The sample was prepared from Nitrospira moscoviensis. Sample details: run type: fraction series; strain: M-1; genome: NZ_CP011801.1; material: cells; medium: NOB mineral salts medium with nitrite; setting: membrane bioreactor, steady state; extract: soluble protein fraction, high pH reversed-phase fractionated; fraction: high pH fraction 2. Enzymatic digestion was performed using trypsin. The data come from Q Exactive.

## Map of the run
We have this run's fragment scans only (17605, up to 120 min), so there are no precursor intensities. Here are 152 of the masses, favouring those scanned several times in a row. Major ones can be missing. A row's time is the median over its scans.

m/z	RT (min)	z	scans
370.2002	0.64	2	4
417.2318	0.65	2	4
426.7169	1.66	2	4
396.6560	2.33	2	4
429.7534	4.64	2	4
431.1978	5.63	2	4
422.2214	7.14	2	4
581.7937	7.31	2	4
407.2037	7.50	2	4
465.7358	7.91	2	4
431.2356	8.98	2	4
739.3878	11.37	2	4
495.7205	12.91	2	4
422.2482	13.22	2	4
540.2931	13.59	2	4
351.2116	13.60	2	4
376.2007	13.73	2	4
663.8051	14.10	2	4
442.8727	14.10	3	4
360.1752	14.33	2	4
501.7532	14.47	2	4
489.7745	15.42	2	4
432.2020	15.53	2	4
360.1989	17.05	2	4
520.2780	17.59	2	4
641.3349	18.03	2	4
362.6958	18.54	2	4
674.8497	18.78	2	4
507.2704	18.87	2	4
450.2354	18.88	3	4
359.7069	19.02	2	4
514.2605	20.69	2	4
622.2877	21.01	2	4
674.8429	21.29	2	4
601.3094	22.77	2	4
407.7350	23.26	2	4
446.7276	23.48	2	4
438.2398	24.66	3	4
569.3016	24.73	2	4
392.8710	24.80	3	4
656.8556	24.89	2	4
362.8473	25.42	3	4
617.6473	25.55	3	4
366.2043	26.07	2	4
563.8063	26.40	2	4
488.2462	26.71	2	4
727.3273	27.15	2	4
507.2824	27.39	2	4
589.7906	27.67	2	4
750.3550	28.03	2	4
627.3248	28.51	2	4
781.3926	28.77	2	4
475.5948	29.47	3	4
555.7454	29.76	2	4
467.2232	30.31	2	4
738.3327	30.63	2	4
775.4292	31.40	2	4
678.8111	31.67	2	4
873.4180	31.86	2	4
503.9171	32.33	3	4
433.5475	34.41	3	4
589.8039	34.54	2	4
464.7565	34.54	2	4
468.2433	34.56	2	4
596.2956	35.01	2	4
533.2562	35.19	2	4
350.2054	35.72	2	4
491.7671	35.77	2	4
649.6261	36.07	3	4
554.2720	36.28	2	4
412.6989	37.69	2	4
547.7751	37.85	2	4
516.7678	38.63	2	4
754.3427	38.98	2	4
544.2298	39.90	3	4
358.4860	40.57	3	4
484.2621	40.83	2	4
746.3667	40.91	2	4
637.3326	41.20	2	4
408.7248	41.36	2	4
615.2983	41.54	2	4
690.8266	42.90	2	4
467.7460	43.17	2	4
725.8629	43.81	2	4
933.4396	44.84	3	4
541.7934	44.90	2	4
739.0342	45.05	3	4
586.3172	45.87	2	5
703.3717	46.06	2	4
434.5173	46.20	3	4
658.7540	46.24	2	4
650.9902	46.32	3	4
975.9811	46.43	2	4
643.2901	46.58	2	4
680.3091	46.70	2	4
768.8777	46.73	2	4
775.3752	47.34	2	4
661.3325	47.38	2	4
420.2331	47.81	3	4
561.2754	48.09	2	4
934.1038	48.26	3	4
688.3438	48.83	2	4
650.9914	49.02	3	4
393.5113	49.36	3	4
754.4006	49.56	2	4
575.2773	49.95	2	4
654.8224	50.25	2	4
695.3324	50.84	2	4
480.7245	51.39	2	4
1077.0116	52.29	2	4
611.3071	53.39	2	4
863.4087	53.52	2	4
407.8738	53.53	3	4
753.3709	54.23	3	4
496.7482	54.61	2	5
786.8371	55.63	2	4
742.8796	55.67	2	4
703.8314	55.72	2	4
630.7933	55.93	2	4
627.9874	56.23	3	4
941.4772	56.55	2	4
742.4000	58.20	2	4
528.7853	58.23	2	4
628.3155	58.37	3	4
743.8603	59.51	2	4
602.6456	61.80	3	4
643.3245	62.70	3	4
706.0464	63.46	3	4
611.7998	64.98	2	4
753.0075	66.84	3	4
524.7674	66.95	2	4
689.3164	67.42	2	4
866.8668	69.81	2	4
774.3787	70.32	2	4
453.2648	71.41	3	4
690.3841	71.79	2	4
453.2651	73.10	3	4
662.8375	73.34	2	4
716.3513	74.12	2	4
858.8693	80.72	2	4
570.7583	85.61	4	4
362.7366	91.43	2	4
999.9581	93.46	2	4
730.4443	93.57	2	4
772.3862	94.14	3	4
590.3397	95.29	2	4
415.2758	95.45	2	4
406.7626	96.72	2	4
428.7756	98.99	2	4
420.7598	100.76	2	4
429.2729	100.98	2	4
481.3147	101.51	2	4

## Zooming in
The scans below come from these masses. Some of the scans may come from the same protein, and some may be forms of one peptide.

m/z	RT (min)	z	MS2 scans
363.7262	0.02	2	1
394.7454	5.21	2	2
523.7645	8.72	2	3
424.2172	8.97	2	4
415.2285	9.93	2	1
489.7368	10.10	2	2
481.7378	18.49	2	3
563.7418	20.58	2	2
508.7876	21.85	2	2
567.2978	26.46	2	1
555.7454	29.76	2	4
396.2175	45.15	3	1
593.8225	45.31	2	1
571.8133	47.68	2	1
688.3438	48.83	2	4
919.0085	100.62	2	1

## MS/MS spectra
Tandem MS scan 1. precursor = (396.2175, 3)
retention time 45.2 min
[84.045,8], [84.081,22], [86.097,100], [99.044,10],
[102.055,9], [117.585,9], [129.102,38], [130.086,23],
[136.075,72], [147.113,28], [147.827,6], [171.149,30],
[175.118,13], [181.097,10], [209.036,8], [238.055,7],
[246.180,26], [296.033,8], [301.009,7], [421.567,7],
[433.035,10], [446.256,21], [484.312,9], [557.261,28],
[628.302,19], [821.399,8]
Assignment: GRLDDALAEVK
Probability correct: 99%
Labelled peaks: 84.045 imm(E-H2O), 84.081 imm(K-NH3), 86.097 imm(L/I), 102.055 imm(E), 129.102 y1-H2O, 130.086 y1-NH3, 147.113 y1, 246.180 y2, 446.256 y4, 557.261 b5, 628.302 b6

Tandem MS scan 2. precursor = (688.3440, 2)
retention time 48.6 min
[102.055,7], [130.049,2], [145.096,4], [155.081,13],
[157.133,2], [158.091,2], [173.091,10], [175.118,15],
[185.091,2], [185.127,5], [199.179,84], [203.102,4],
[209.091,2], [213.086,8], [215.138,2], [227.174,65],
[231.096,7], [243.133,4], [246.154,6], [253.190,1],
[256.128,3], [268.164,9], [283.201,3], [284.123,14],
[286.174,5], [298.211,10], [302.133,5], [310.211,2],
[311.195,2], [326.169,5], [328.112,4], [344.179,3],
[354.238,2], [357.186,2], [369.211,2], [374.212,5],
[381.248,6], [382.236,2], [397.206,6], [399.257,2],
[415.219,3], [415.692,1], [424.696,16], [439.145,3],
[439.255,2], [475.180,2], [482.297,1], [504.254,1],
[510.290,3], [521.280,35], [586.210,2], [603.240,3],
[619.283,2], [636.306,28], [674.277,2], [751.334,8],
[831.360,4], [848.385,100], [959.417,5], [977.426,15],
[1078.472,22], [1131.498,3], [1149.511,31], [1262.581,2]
Assignment: LLATEPDDFQAR
Probability correct: 99%
Labelled peaks: 102.055 imm(E), 145.096 internal AT-CO, 155.081 internal AT-H2O, 157.133 internal LA-CO, 158.091 y1-NH3, 173.091 internal AT, 175.118 y1, 185.091 internal PD-CO, 185.127 internal LA, 199.179 a2, 203.102 internal TE-CO, 213.086 internal PD, 227.174 b2, 231.096 internal TE, 246.154 y2, 268.164 internal LAT-H2O, 284.123 internal ATE-H2O, 286.174 internal LAT, 298.211 b3, 302.133 internal ATE, 328.112 internal PDD, 357.186 y3-NH3, 374.212 y3, 381.248 b4-H2O, 399.257 b4, 415.219 internal LATE, 415.692 y7-H2O 2+, 424.696 y7 2+, 475.180 internal PDDF, 504.254 y4-NH3, 510.290 b5-H2O, 521.280 y4, 603.240 internal PDDFQ, 619.283 y5-NH3, 636.306 y5, 674.277 internal PDDFQA, 751.334 y6, 831.360 y7-NH3, 848.385 y7, 959.417 y8-H2O, 977.426 y8, 1078.472 y9, 1131.498 y10-H2O, 1149.511 y10

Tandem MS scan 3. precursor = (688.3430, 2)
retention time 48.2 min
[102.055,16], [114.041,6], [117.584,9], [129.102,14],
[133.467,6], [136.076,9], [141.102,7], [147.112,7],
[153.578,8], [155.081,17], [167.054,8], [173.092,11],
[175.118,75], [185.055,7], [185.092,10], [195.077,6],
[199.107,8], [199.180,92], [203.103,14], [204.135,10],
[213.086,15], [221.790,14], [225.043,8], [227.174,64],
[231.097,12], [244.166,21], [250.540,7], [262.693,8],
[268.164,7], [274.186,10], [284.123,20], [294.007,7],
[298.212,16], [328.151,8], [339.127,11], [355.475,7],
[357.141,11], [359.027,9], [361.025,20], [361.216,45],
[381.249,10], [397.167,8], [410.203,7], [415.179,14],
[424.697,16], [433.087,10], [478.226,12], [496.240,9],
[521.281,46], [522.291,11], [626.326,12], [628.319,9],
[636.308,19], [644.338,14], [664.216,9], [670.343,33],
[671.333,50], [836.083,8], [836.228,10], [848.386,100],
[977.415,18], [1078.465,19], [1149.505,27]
Same precursor as scan 2 and at about the same time. Recurring here: that scan's b3, y1, y4, y5, y7, y7 2+, y9 and y10.
Assignment: LLATEPDDFQAR
Probability correct: 99%
Labelled peaks: 102.055 imm(E), 155.081 internal AT-H2O, 173.092 internal AT, 175.118 y1, 185.092 internal PD-CO, 199.180 a2, 203.103 internal TE-CO, 213.086 internal PD, 227.174 b2, 231.097 internal TE, 298.212 b3, 328.151 internal TEP, 381.249 b4-H2O, 424.697 y7 2+, 521.281 y4, 636.308 y5, 848.386 y7, 1078.465 y9, 1149.505 y10

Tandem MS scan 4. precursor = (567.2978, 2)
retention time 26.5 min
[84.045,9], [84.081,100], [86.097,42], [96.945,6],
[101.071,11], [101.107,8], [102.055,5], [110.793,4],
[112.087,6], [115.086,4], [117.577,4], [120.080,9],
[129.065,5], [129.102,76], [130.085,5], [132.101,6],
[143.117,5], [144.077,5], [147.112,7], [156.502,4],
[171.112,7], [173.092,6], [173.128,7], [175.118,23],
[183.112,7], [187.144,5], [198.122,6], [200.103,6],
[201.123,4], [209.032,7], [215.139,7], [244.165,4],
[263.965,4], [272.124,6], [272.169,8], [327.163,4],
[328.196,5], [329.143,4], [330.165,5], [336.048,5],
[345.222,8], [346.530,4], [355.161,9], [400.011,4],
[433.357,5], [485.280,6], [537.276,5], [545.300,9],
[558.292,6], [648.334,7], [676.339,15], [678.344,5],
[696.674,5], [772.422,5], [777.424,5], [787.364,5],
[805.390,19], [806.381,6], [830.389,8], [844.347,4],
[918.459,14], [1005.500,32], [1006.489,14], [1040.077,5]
Assignment: KSIEMAEGLR
Probability correct: 99%
Labelled peaks: 84.045 imm(E-H2O), 84.081 imm(K-NH3), 86.097 imm(L/I), 101.107 a1, 102.055 imm(E), 112.087 imm(R-NH3), 175.118 y1, 198.122 b2-H2O, 328.196 y3-NH3, 330.165 internal SIE, 345.222 y3, 545.300 y5, 558.292 parent-H2O 2+, 676.339 y6, 787.364 y7-H2O, 805.390 y7, 918.459 y8, 1005.500 y9

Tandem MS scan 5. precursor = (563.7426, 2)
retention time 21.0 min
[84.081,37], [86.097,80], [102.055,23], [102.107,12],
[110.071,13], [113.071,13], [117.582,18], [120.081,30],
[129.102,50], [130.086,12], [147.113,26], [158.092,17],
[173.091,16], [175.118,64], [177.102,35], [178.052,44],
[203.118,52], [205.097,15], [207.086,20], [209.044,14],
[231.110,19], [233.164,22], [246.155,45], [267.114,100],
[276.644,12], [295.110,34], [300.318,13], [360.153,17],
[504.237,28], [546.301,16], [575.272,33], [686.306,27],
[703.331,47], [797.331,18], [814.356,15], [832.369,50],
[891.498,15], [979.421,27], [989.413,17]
Assignment: M(+15.99)FEQAEEAR
Probability correct: 99%
Labelled peaks: 102.055 imm(E), 120.081 imm(F), 158.092 y1-NH3, 175.118 y1, 231.110 b2-CH4SO, 246.155 y2, 267.114 a2, 295.110 b2, 360.153 b3-CH4SO, 504.237 y4, 575.272 y5, 686.306 y6-NH3, 703.331 y6, 814.356 y7-H2O, 832.369 y7, 979.421 y8

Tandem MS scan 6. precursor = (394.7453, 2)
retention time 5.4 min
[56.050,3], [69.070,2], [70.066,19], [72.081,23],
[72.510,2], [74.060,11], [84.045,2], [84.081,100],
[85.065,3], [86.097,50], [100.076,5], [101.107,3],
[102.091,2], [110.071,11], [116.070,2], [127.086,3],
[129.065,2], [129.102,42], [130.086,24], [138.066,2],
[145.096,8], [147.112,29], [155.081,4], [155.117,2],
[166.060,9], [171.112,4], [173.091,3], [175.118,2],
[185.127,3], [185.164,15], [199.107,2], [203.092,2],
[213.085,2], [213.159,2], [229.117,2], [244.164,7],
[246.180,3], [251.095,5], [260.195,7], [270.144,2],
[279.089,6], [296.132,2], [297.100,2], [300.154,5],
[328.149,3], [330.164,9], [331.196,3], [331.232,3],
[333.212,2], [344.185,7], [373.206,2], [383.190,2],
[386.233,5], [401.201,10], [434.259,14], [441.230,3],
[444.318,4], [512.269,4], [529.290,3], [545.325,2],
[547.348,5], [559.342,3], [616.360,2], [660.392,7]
Assignment: KTDLAIK
Probability correct: 99%
Labelled peaks: 74.060 imm(T), 84.081 imm(K-NH3), 86.097 imm(L/I), 101.107 a1, 129.102 y1-H2O, 130.086 y1-NH3, 147.112 y1, 260.195 y2, 300.154 internal DLA, 328.149 b3-NH3, 330.164 internal TDL, 331.232 y3, 386.233 parent-NH3 2+, 401.201 internal TDLA, 441.230 b4-NH3, 444.318 y4, 512.269 b5-NH3, 529.290 b5, 559.342 y5, 660.392 y6

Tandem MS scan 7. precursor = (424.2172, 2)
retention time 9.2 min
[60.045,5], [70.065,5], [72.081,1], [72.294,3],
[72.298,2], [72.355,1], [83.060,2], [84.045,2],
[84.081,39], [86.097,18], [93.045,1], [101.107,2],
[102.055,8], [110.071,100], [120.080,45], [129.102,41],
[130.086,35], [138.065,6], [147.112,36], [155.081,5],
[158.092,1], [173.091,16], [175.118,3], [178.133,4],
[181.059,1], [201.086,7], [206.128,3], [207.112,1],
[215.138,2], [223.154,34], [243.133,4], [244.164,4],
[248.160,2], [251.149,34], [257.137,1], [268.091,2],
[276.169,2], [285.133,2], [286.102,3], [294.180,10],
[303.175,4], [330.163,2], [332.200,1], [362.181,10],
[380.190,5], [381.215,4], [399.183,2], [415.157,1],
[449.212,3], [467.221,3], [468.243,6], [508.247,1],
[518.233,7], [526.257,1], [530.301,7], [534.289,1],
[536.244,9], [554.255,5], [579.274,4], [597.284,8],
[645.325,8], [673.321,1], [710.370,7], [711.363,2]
Assignment: HLESSFK
Probability correct: 99%
Labelled peaks: 60.045 imm(S), 84.045 imm(E-H2O), 84.081 imm(K-NH3), 86.097 imm(L/I), 101.107 imm(K), 102.055 imm(E), 110.071 imm(H), 120.080 imm(F), 129.102 y1-H2O, 130.086 y1-NH3, 147.112 y1, 215.138 internal LE-CO, 223.154 a2, 243.133 internal LE, 251.149 b2, 276.169 y2-H2O, 294.180 y2, 330.163 internal LES, 362.181 b3-H2O, 380.190 b3, 381.215 y3, 449.212 b4-H2O, 467.221 b4, 468.243 y4, 526.257 a5, 536.244 b5-H2O, 554.255 b5, 579.274 y5-H2O, 597.284 y5, 710.370 y6

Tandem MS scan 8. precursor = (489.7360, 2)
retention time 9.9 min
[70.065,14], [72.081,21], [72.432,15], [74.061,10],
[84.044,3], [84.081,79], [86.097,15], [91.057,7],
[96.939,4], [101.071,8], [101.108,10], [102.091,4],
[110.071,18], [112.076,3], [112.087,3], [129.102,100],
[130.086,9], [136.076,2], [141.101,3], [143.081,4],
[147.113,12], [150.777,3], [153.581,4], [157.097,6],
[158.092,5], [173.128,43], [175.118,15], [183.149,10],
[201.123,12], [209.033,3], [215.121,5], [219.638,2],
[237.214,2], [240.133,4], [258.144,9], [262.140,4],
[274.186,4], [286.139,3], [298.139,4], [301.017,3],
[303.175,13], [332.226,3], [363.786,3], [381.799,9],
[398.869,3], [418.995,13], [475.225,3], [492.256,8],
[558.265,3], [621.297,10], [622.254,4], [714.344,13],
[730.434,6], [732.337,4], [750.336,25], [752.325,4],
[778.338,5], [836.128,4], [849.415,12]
Assignment: TVGVM(+15.99)GDQR
Probability correct: 99%
Labelled peaks: 72.081 imm(V), 74.061 a1, 84.044 imm(Q-NH3), 101.071 imm(Q), 112.087 imm(R-NH3), 158.092 y1-NH3, 173.128 a2, 175.118 y1, 201.123 b2, 240.133 b3-H2O, 258.144 b3, 303.175 y2, 475.225 y4, 622.254 y5, 714.344 y7-CH4SO, 778.338 y7
Probably co-isolated: KVEEVMSR (2+), giving 492.256 y4, 621.297 y5, 750.336 y6, 849.415 y7

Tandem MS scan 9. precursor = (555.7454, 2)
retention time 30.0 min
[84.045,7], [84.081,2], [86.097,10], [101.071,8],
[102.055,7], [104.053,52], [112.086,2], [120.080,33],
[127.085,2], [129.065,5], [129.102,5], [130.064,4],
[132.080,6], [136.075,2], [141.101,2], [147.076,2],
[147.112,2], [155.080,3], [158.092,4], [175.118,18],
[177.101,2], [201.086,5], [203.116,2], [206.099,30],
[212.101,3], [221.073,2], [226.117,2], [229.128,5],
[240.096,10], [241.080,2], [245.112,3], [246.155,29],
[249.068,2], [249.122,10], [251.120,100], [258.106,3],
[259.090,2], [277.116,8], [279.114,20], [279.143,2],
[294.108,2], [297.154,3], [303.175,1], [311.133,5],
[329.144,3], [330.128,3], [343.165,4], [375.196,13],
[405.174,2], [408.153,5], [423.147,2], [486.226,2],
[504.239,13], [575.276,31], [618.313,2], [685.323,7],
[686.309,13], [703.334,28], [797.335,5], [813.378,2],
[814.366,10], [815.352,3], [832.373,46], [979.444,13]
Against scan 5, the neutral mass is about 15.99 Da lighter. Shared peaks include that scan's y1, y2, y4, y5, y6 and y7. Moved by the same mass: that scan's b2 to 279.114.
Assignment: MFEQAEEAR
Probability correct: 99%
Labelled peaks: 84.045 imm(E-H2O), 101.071 imm(Q), 102.055 imm(E), 104.053 imm(M), 112.086 imm(R-NH3), 120.080 imm(F), 158.092 y1-NH3, 175.118 y1, 201.086 internal AE, 229.128 y2-NH3, 240.096 internal EQ-H2O, 241.080 internal EE-H2O, 246.155 y2, 249.122 internal FE-CO, 251.120 a2, 258.106 internal EQ, 259.090 internal EE, 277.116 internal FE, 279.114 b2, 311.133 internal EQA-H2O, 329.144 internal EQA, 330.128 internal AEE, 343.165 y6-H2O 2+, 375.196 y3, 405.174 internal FEQ, 408.153 b3, 486.226 y4-H2O, 504.239 y4, 575.276 y5, 685.323 y6-H2O, 686.309 y6-NH3, 703.334 y6, 814.366 y7-H2O, 815.352 y7-NH3, 832.373 y7, 979.444 y8

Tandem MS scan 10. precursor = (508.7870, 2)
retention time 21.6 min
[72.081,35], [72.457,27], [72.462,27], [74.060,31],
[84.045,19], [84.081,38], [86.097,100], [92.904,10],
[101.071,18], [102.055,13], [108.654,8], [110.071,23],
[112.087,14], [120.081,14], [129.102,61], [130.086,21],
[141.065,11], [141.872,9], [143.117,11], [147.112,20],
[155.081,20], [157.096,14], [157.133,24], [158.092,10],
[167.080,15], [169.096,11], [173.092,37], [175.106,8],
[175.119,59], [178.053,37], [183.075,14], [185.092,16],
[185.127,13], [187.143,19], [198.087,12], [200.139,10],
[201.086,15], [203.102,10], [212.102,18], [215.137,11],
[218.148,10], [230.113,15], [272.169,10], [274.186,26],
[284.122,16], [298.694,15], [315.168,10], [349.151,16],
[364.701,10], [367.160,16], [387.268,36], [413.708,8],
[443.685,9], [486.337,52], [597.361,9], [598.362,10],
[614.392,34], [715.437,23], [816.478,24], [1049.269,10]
Assignment: EATTQVIVR
Probability correct: 99%
Labelled peaks: 72.081 imm(V), 74.060 imm(T), 84.045 imm(E-H2O), 86.097 imm(L/I), 101.071 imm(Q), 102.055 a1, 112.087 imm(R-NH3), 158.092 y1-NH3, 173.092 a2, 175.106 internal TT-CO, 175.119 y1, 183.075 b2-H2O, 185.092 internal TT-H2O, 201.086 b2, 203.102 internal TT, 212.102 internal TQ-H2O, 230.113 internal TQ, 274.186 y2, 284.122 b3-H2O, 387.268 y3, 486.337 y4, 597.361 y5-NH3, 614.392 y5, 715.437 y6, 816.478 y7

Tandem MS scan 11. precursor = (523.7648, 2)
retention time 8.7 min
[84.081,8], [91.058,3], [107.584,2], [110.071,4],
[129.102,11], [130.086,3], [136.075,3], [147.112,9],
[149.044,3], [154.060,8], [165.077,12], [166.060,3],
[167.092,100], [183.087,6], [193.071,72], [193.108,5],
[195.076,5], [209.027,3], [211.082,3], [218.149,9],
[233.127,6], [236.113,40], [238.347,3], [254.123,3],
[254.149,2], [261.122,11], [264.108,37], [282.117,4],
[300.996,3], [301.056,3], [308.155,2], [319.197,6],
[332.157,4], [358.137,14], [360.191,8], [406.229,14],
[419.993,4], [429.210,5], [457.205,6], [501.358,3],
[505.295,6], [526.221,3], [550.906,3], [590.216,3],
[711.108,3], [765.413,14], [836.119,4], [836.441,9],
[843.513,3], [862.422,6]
Assignment: no reliable match

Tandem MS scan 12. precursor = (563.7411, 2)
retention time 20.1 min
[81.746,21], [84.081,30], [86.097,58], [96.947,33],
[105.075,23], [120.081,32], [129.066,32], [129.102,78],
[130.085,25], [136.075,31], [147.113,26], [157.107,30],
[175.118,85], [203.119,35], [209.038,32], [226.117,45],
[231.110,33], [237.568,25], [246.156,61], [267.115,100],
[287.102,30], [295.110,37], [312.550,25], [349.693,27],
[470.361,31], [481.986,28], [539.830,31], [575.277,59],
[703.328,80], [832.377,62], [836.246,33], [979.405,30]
The same precursor as scan 5. Recurring here: that scan's b2, y1, y2, y5 and y7.
Assignment: M(+15.99)FEQAEEAR
Probability correct: 99%
Labelled peaks: 120.081 imm(F), 157.107 y1-H2O, 175.118 y1, 231.110 b2-CH4SO, 246.156 y2, 267.115 a2, 295.110 b2, 575.277 y5, 832.377 y7

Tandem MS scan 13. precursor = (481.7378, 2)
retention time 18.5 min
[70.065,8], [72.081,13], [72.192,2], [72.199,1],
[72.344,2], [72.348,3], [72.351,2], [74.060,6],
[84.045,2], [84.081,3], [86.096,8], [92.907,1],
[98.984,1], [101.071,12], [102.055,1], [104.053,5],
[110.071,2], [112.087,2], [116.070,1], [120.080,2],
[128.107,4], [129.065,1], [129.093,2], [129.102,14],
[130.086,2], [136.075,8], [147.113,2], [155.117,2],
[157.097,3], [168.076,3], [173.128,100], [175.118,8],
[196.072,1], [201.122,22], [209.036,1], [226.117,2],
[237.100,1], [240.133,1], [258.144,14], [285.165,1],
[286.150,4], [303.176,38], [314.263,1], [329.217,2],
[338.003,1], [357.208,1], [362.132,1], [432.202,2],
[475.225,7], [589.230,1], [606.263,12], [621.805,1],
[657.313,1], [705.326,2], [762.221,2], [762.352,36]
Relative to scan 8, the neutral mass is about 16.00 Da lighter. Shared peaks include scan 8's b2, b3, y1, y2 and y4. Shifted by that mass: scan 8's y5 to 606.263, y7 to 762.352.
Assignment: TVGVMGDQR
Probability correct: 99%
Labelled peaks: 72.081 imm(V), 74.060 a1, 84.045 imm(Q-NH3), 101.071 imm(Q), 104.053 imm(M), 112.087 imm(R-NH3), 129.102 internal VG-CO, 157.097 internal VG, 173.128 a2, 175.118 y1, 201.122 b2, 240.133 b3-H2O, 258.144 b3, 285.165 y2-H2O, 286.150 y2-NH3, 303.176 y2, 329.217 a4, 357.208 b4, 475.225 y4, 606.263 y5, 705.326 y6, 762.352 y7

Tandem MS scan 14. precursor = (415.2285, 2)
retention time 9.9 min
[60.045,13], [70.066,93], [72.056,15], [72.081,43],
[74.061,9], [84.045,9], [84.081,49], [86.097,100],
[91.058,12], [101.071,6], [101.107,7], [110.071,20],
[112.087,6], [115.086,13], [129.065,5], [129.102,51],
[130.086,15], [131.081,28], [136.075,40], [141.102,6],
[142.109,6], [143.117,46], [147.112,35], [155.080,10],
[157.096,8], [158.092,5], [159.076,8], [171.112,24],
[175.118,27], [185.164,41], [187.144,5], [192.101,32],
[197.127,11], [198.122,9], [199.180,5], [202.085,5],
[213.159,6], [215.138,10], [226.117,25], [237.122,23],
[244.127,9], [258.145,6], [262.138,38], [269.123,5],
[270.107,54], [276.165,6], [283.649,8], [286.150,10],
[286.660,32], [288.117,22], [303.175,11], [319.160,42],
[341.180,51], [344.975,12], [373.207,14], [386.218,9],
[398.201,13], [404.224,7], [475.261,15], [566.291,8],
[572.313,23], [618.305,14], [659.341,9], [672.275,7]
Assignment: GLSPAQTR
Probability correct: 99%
Labelled peaks: 60.045 imm(S), 70.066 imm(P), 74.061 imm(T), 84.045 imm(Q-NH3), 86.097 imm(L/I), 101.071 imm(Q), 112.087 imm(R-NH3), 143.117 a2, 158.092 y1-NH3, 171.112 b2, 175.118 y1, 258.145 b3, 276.165 y2, 286.660 y5 2+, 398.201 internal PAQT, 404.224 y3, 475.261 y4, 572.313 y5, 659.341 y6

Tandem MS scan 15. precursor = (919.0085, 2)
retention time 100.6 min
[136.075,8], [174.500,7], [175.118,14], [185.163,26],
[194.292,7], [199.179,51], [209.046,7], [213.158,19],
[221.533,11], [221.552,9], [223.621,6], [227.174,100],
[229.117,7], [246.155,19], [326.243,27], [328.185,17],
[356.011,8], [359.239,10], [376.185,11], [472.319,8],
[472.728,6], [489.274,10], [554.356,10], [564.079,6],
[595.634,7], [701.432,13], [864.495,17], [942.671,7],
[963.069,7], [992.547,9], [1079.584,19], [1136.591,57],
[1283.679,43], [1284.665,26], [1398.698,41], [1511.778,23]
Assignment: ILVLDFGSQYTQLIAR
Probability correct: 99%
Labelled peaks: 136.075 imm(Y), 175.118 y1, 185.163 internal LV-CO, 199.179 a2, 213.158 internal LV, 227.174 b2, 229.117 internal LD, 246.155 y2, 326.243 b3, 328.185 internal VLD, 359.239 y3, 376.185 internal LDF, 472.319 y4, 554.356 b5, 701.432 b6, 864.495 y7, 992.547 y8, 1079.584 y9, 1136.591 b10, 1283.679 y11, 1398.698 y12, 1511.778 y13

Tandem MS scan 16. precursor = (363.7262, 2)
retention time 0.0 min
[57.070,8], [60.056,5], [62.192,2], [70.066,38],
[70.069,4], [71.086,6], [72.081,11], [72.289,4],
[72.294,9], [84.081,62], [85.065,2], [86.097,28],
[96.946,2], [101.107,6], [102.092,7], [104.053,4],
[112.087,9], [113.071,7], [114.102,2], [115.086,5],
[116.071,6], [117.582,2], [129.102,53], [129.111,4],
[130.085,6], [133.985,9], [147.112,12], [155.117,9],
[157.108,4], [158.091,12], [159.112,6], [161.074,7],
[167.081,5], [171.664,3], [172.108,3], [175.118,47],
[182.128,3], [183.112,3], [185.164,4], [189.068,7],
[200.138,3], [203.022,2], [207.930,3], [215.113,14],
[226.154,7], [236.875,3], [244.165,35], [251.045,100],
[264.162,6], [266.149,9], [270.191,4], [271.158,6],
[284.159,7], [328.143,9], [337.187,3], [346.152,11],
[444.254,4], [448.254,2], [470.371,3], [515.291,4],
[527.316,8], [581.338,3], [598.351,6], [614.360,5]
Assignment: KAPSVPK
Probability correct: 95%
Labelled peaks: 70.066 imm(P), 72.081 imm(V), 84.081 imm(K-NH3), 101.107 a1, 129.102 y1-H2O, 130.085 y1-NH3, 147.112 y1, 182.128 b2-H2O, 183.112 b2-NH3, 200.138 b2, 226.154 y2-H2O, 244.165 y2, 264.162 y5 2+, 266.149 internal PSV-H2O, 284.159 internal PSV, 527.316 y5, 598.351 y6

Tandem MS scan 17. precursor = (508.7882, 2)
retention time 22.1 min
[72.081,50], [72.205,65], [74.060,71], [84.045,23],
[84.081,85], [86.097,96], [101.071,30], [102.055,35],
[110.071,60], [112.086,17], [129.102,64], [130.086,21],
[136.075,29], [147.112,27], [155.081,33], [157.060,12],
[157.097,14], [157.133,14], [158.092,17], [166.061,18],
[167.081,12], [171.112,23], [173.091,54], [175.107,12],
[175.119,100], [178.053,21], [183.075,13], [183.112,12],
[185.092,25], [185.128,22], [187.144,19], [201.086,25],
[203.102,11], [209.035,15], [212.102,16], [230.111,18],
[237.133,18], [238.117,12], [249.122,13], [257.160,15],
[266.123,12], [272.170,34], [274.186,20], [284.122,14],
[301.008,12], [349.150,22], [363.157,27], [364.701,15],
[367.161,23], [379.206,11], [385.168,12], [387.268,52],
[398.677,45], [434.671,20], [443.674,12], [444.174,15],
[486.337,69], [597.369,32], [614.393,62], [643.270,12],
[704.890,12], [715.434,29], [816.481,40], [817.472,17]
Same precursor as scan 10 and at about the same time. Shared peaks include that scan's b2, y1, y2, y3, y4, y5, y6 and y7.
Assignment: EATTQVIVR
Probability correct: 99%
Labelled peaks: 72.081 imm(V), 74.060 imm(T), 84.045 imm(E-H2O), 86.097 imm(L/I), 101.071 imm(Q), 102.055 a1, 112.086 imm(R-NH3), 158.092 y1-NH3, 173.091 a2, 175.119 y1, 183.075 b2-H2O, 201.086 b2, 257.160 y2-NH3, 274.186 y2, 284.122 b3-H2O, 385.168 b4-H2O, 387.268 y3, 486.337 y4, 597.369 y5-NH3, 614.393 y5, 715.434 y6, 816.481 y7

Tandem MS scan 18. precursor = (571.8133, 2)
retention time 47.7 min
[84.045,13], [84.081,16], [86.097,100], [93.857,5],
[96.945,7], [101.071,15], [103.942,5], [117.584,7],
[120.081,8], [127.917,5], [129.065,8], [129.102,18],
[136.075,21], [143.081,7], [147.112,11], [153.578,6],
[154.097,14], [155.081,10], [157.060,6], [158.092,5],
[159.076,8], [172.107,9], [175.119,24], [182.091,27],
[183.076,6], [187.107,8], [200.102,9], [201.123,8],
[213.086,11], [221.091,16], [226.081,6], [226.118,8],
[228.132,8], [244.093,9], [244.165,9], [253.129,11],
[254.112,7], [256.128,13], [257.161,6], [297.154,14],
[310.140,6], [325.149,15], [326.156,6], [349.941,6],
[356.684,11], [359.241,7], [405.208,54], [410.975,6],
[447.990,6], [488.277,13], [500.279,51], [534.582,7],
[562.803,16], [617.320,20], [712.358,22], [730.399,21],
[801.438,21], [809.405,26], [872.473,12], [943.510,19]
Assignment: QAAAALEEALR
Probability correct: 90%
Labelled peaks: 84.045 imm(E-H2O), 86.097 imm(L/I), 101.071 a1, 143.081 internal AA, 158.092 y1-NH3, 172.107 a2, 175.119 y1, 182.091 b2-H2O, 183.076 b2-NH3, 200.102 b2, 253.129 b3-H2O, 254.112 b3-NH3, 325.149 b4-NH3, 359.241 y3, 488.277 y4, 562.803 parent-H2O 2+, 617.320 y5, 730.399 y6, 801.438 y7, 872.473 y8, 943.510 y9

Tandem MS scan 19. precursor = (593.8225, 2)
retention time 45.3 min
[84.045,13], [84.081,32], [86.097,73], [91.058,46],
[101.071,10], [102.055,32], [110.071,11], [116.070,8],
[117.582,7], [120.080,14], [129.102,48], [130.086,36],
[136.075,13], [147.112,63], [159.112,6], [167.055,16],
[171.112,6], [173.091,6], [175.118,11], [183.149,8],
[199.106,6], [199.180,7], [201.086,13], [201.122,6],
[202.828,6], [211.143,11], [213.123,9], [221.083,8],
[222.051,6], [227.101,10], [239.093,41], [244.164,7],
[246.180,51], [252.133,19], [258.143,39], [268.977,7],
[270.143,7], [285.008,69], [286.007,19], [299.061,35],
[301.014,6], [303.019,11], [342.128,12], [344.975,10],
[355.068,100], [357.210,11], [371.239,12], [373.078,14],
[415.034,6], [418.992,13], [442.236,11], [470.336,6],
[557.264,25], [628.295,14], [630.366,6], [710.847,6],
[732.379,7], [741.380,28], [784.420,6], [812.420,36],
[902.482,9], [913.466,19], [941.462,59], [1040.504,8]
The same neutral mass as scan 1, at another charge and at about the same time. Shared peaks include that scan's b5, b6, y1 and y2.
Assignment: GRLDDALAEVK
Probability correct: 98%
Labelled peaks: 84.045 imm(E-H2O), 84.081 imm(K-NH3), 86.097 imm(L/I), 102.055 imm(E), 129.102 y1-H2O, 130.086 y1-NH3, 147.112 y1, 246.180 y2, 357.210 y3-H2O, 442.236 b4, 557.264 b5, 628.295 b6, 630.366 y6, 741.380 b7, 784.420 a8, 812.420 b8, 913.466 a9, 941.462 b9

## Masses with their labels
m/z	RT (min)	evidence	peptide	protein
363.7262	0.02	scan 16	KAPSVPK	guaA
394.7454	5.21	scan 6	KTDLAIK	Uncharacterized protein (A0A0K2GHC3)
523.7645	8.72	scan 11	unlabelled	-
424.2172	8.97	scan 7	HLESSFK	Uncharacterized protein (A0A0K2GHC3)
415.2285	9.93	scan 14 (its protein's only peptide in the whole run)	GLSPAQTR	tesA (rests on one peptide)
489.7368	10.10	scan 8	TVGVM(+15.99)GDQR	guaA
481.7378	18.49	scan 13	TVGVMGDQR	guaA
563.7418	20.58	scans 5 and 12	M(+15.99)FEQAEEAR	Uncharacterized protein (A0A0K2GHC3)
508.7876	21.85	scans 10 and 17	EATTQVIVR	Putative Type IV pili biogenesis protein PilQ (A0A0K2G9X9)
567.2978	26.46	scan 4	KSIEMAEGLR	Uncharacterized protein (A0A0K2GHC3)
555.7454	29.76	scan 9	MFEQAEEAR	Uncharacterized protein (A0A0K2GHC3)
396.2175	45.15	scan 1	GRLDDALAEVK	Uncharacterized protein (A0A0K2GHC3)
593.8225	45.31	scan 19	GRLDDALAEVK	Uncharacterized protein (A0A0K2GHC3)
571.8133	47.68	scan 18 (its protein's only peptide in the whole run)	QAAAALEEALR	Putative RNA polymerase sigma-E factor (A0A0K2GJ30) (rests on one peptide)
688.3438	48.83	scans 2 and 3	LLATEPDDFQAR	Uncharacterized protein (A0A0K2GHC3)
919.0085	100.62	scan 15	ILVLDFGSQYTQLIAR	guaA

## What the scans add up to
- Scans 1, 2, 3, 4, 5, 6, 7, 9, 12 and 19: 6 peptides of Uncharacterized protein (NITMOv2_3620, A0A0K2GHC3). These scans cover residues 36-47, 58-78, 195-201, 211-217 and 245-253 of its 270 residues.
- Scans 8, 13, 15 and 16: 3 peptides of GMP synthase [glutamine-hydrolyzing] (guaA, A0A0K2GB03). These scans cover residues 8-23, 65-71 and 449-457 of its 518 residues.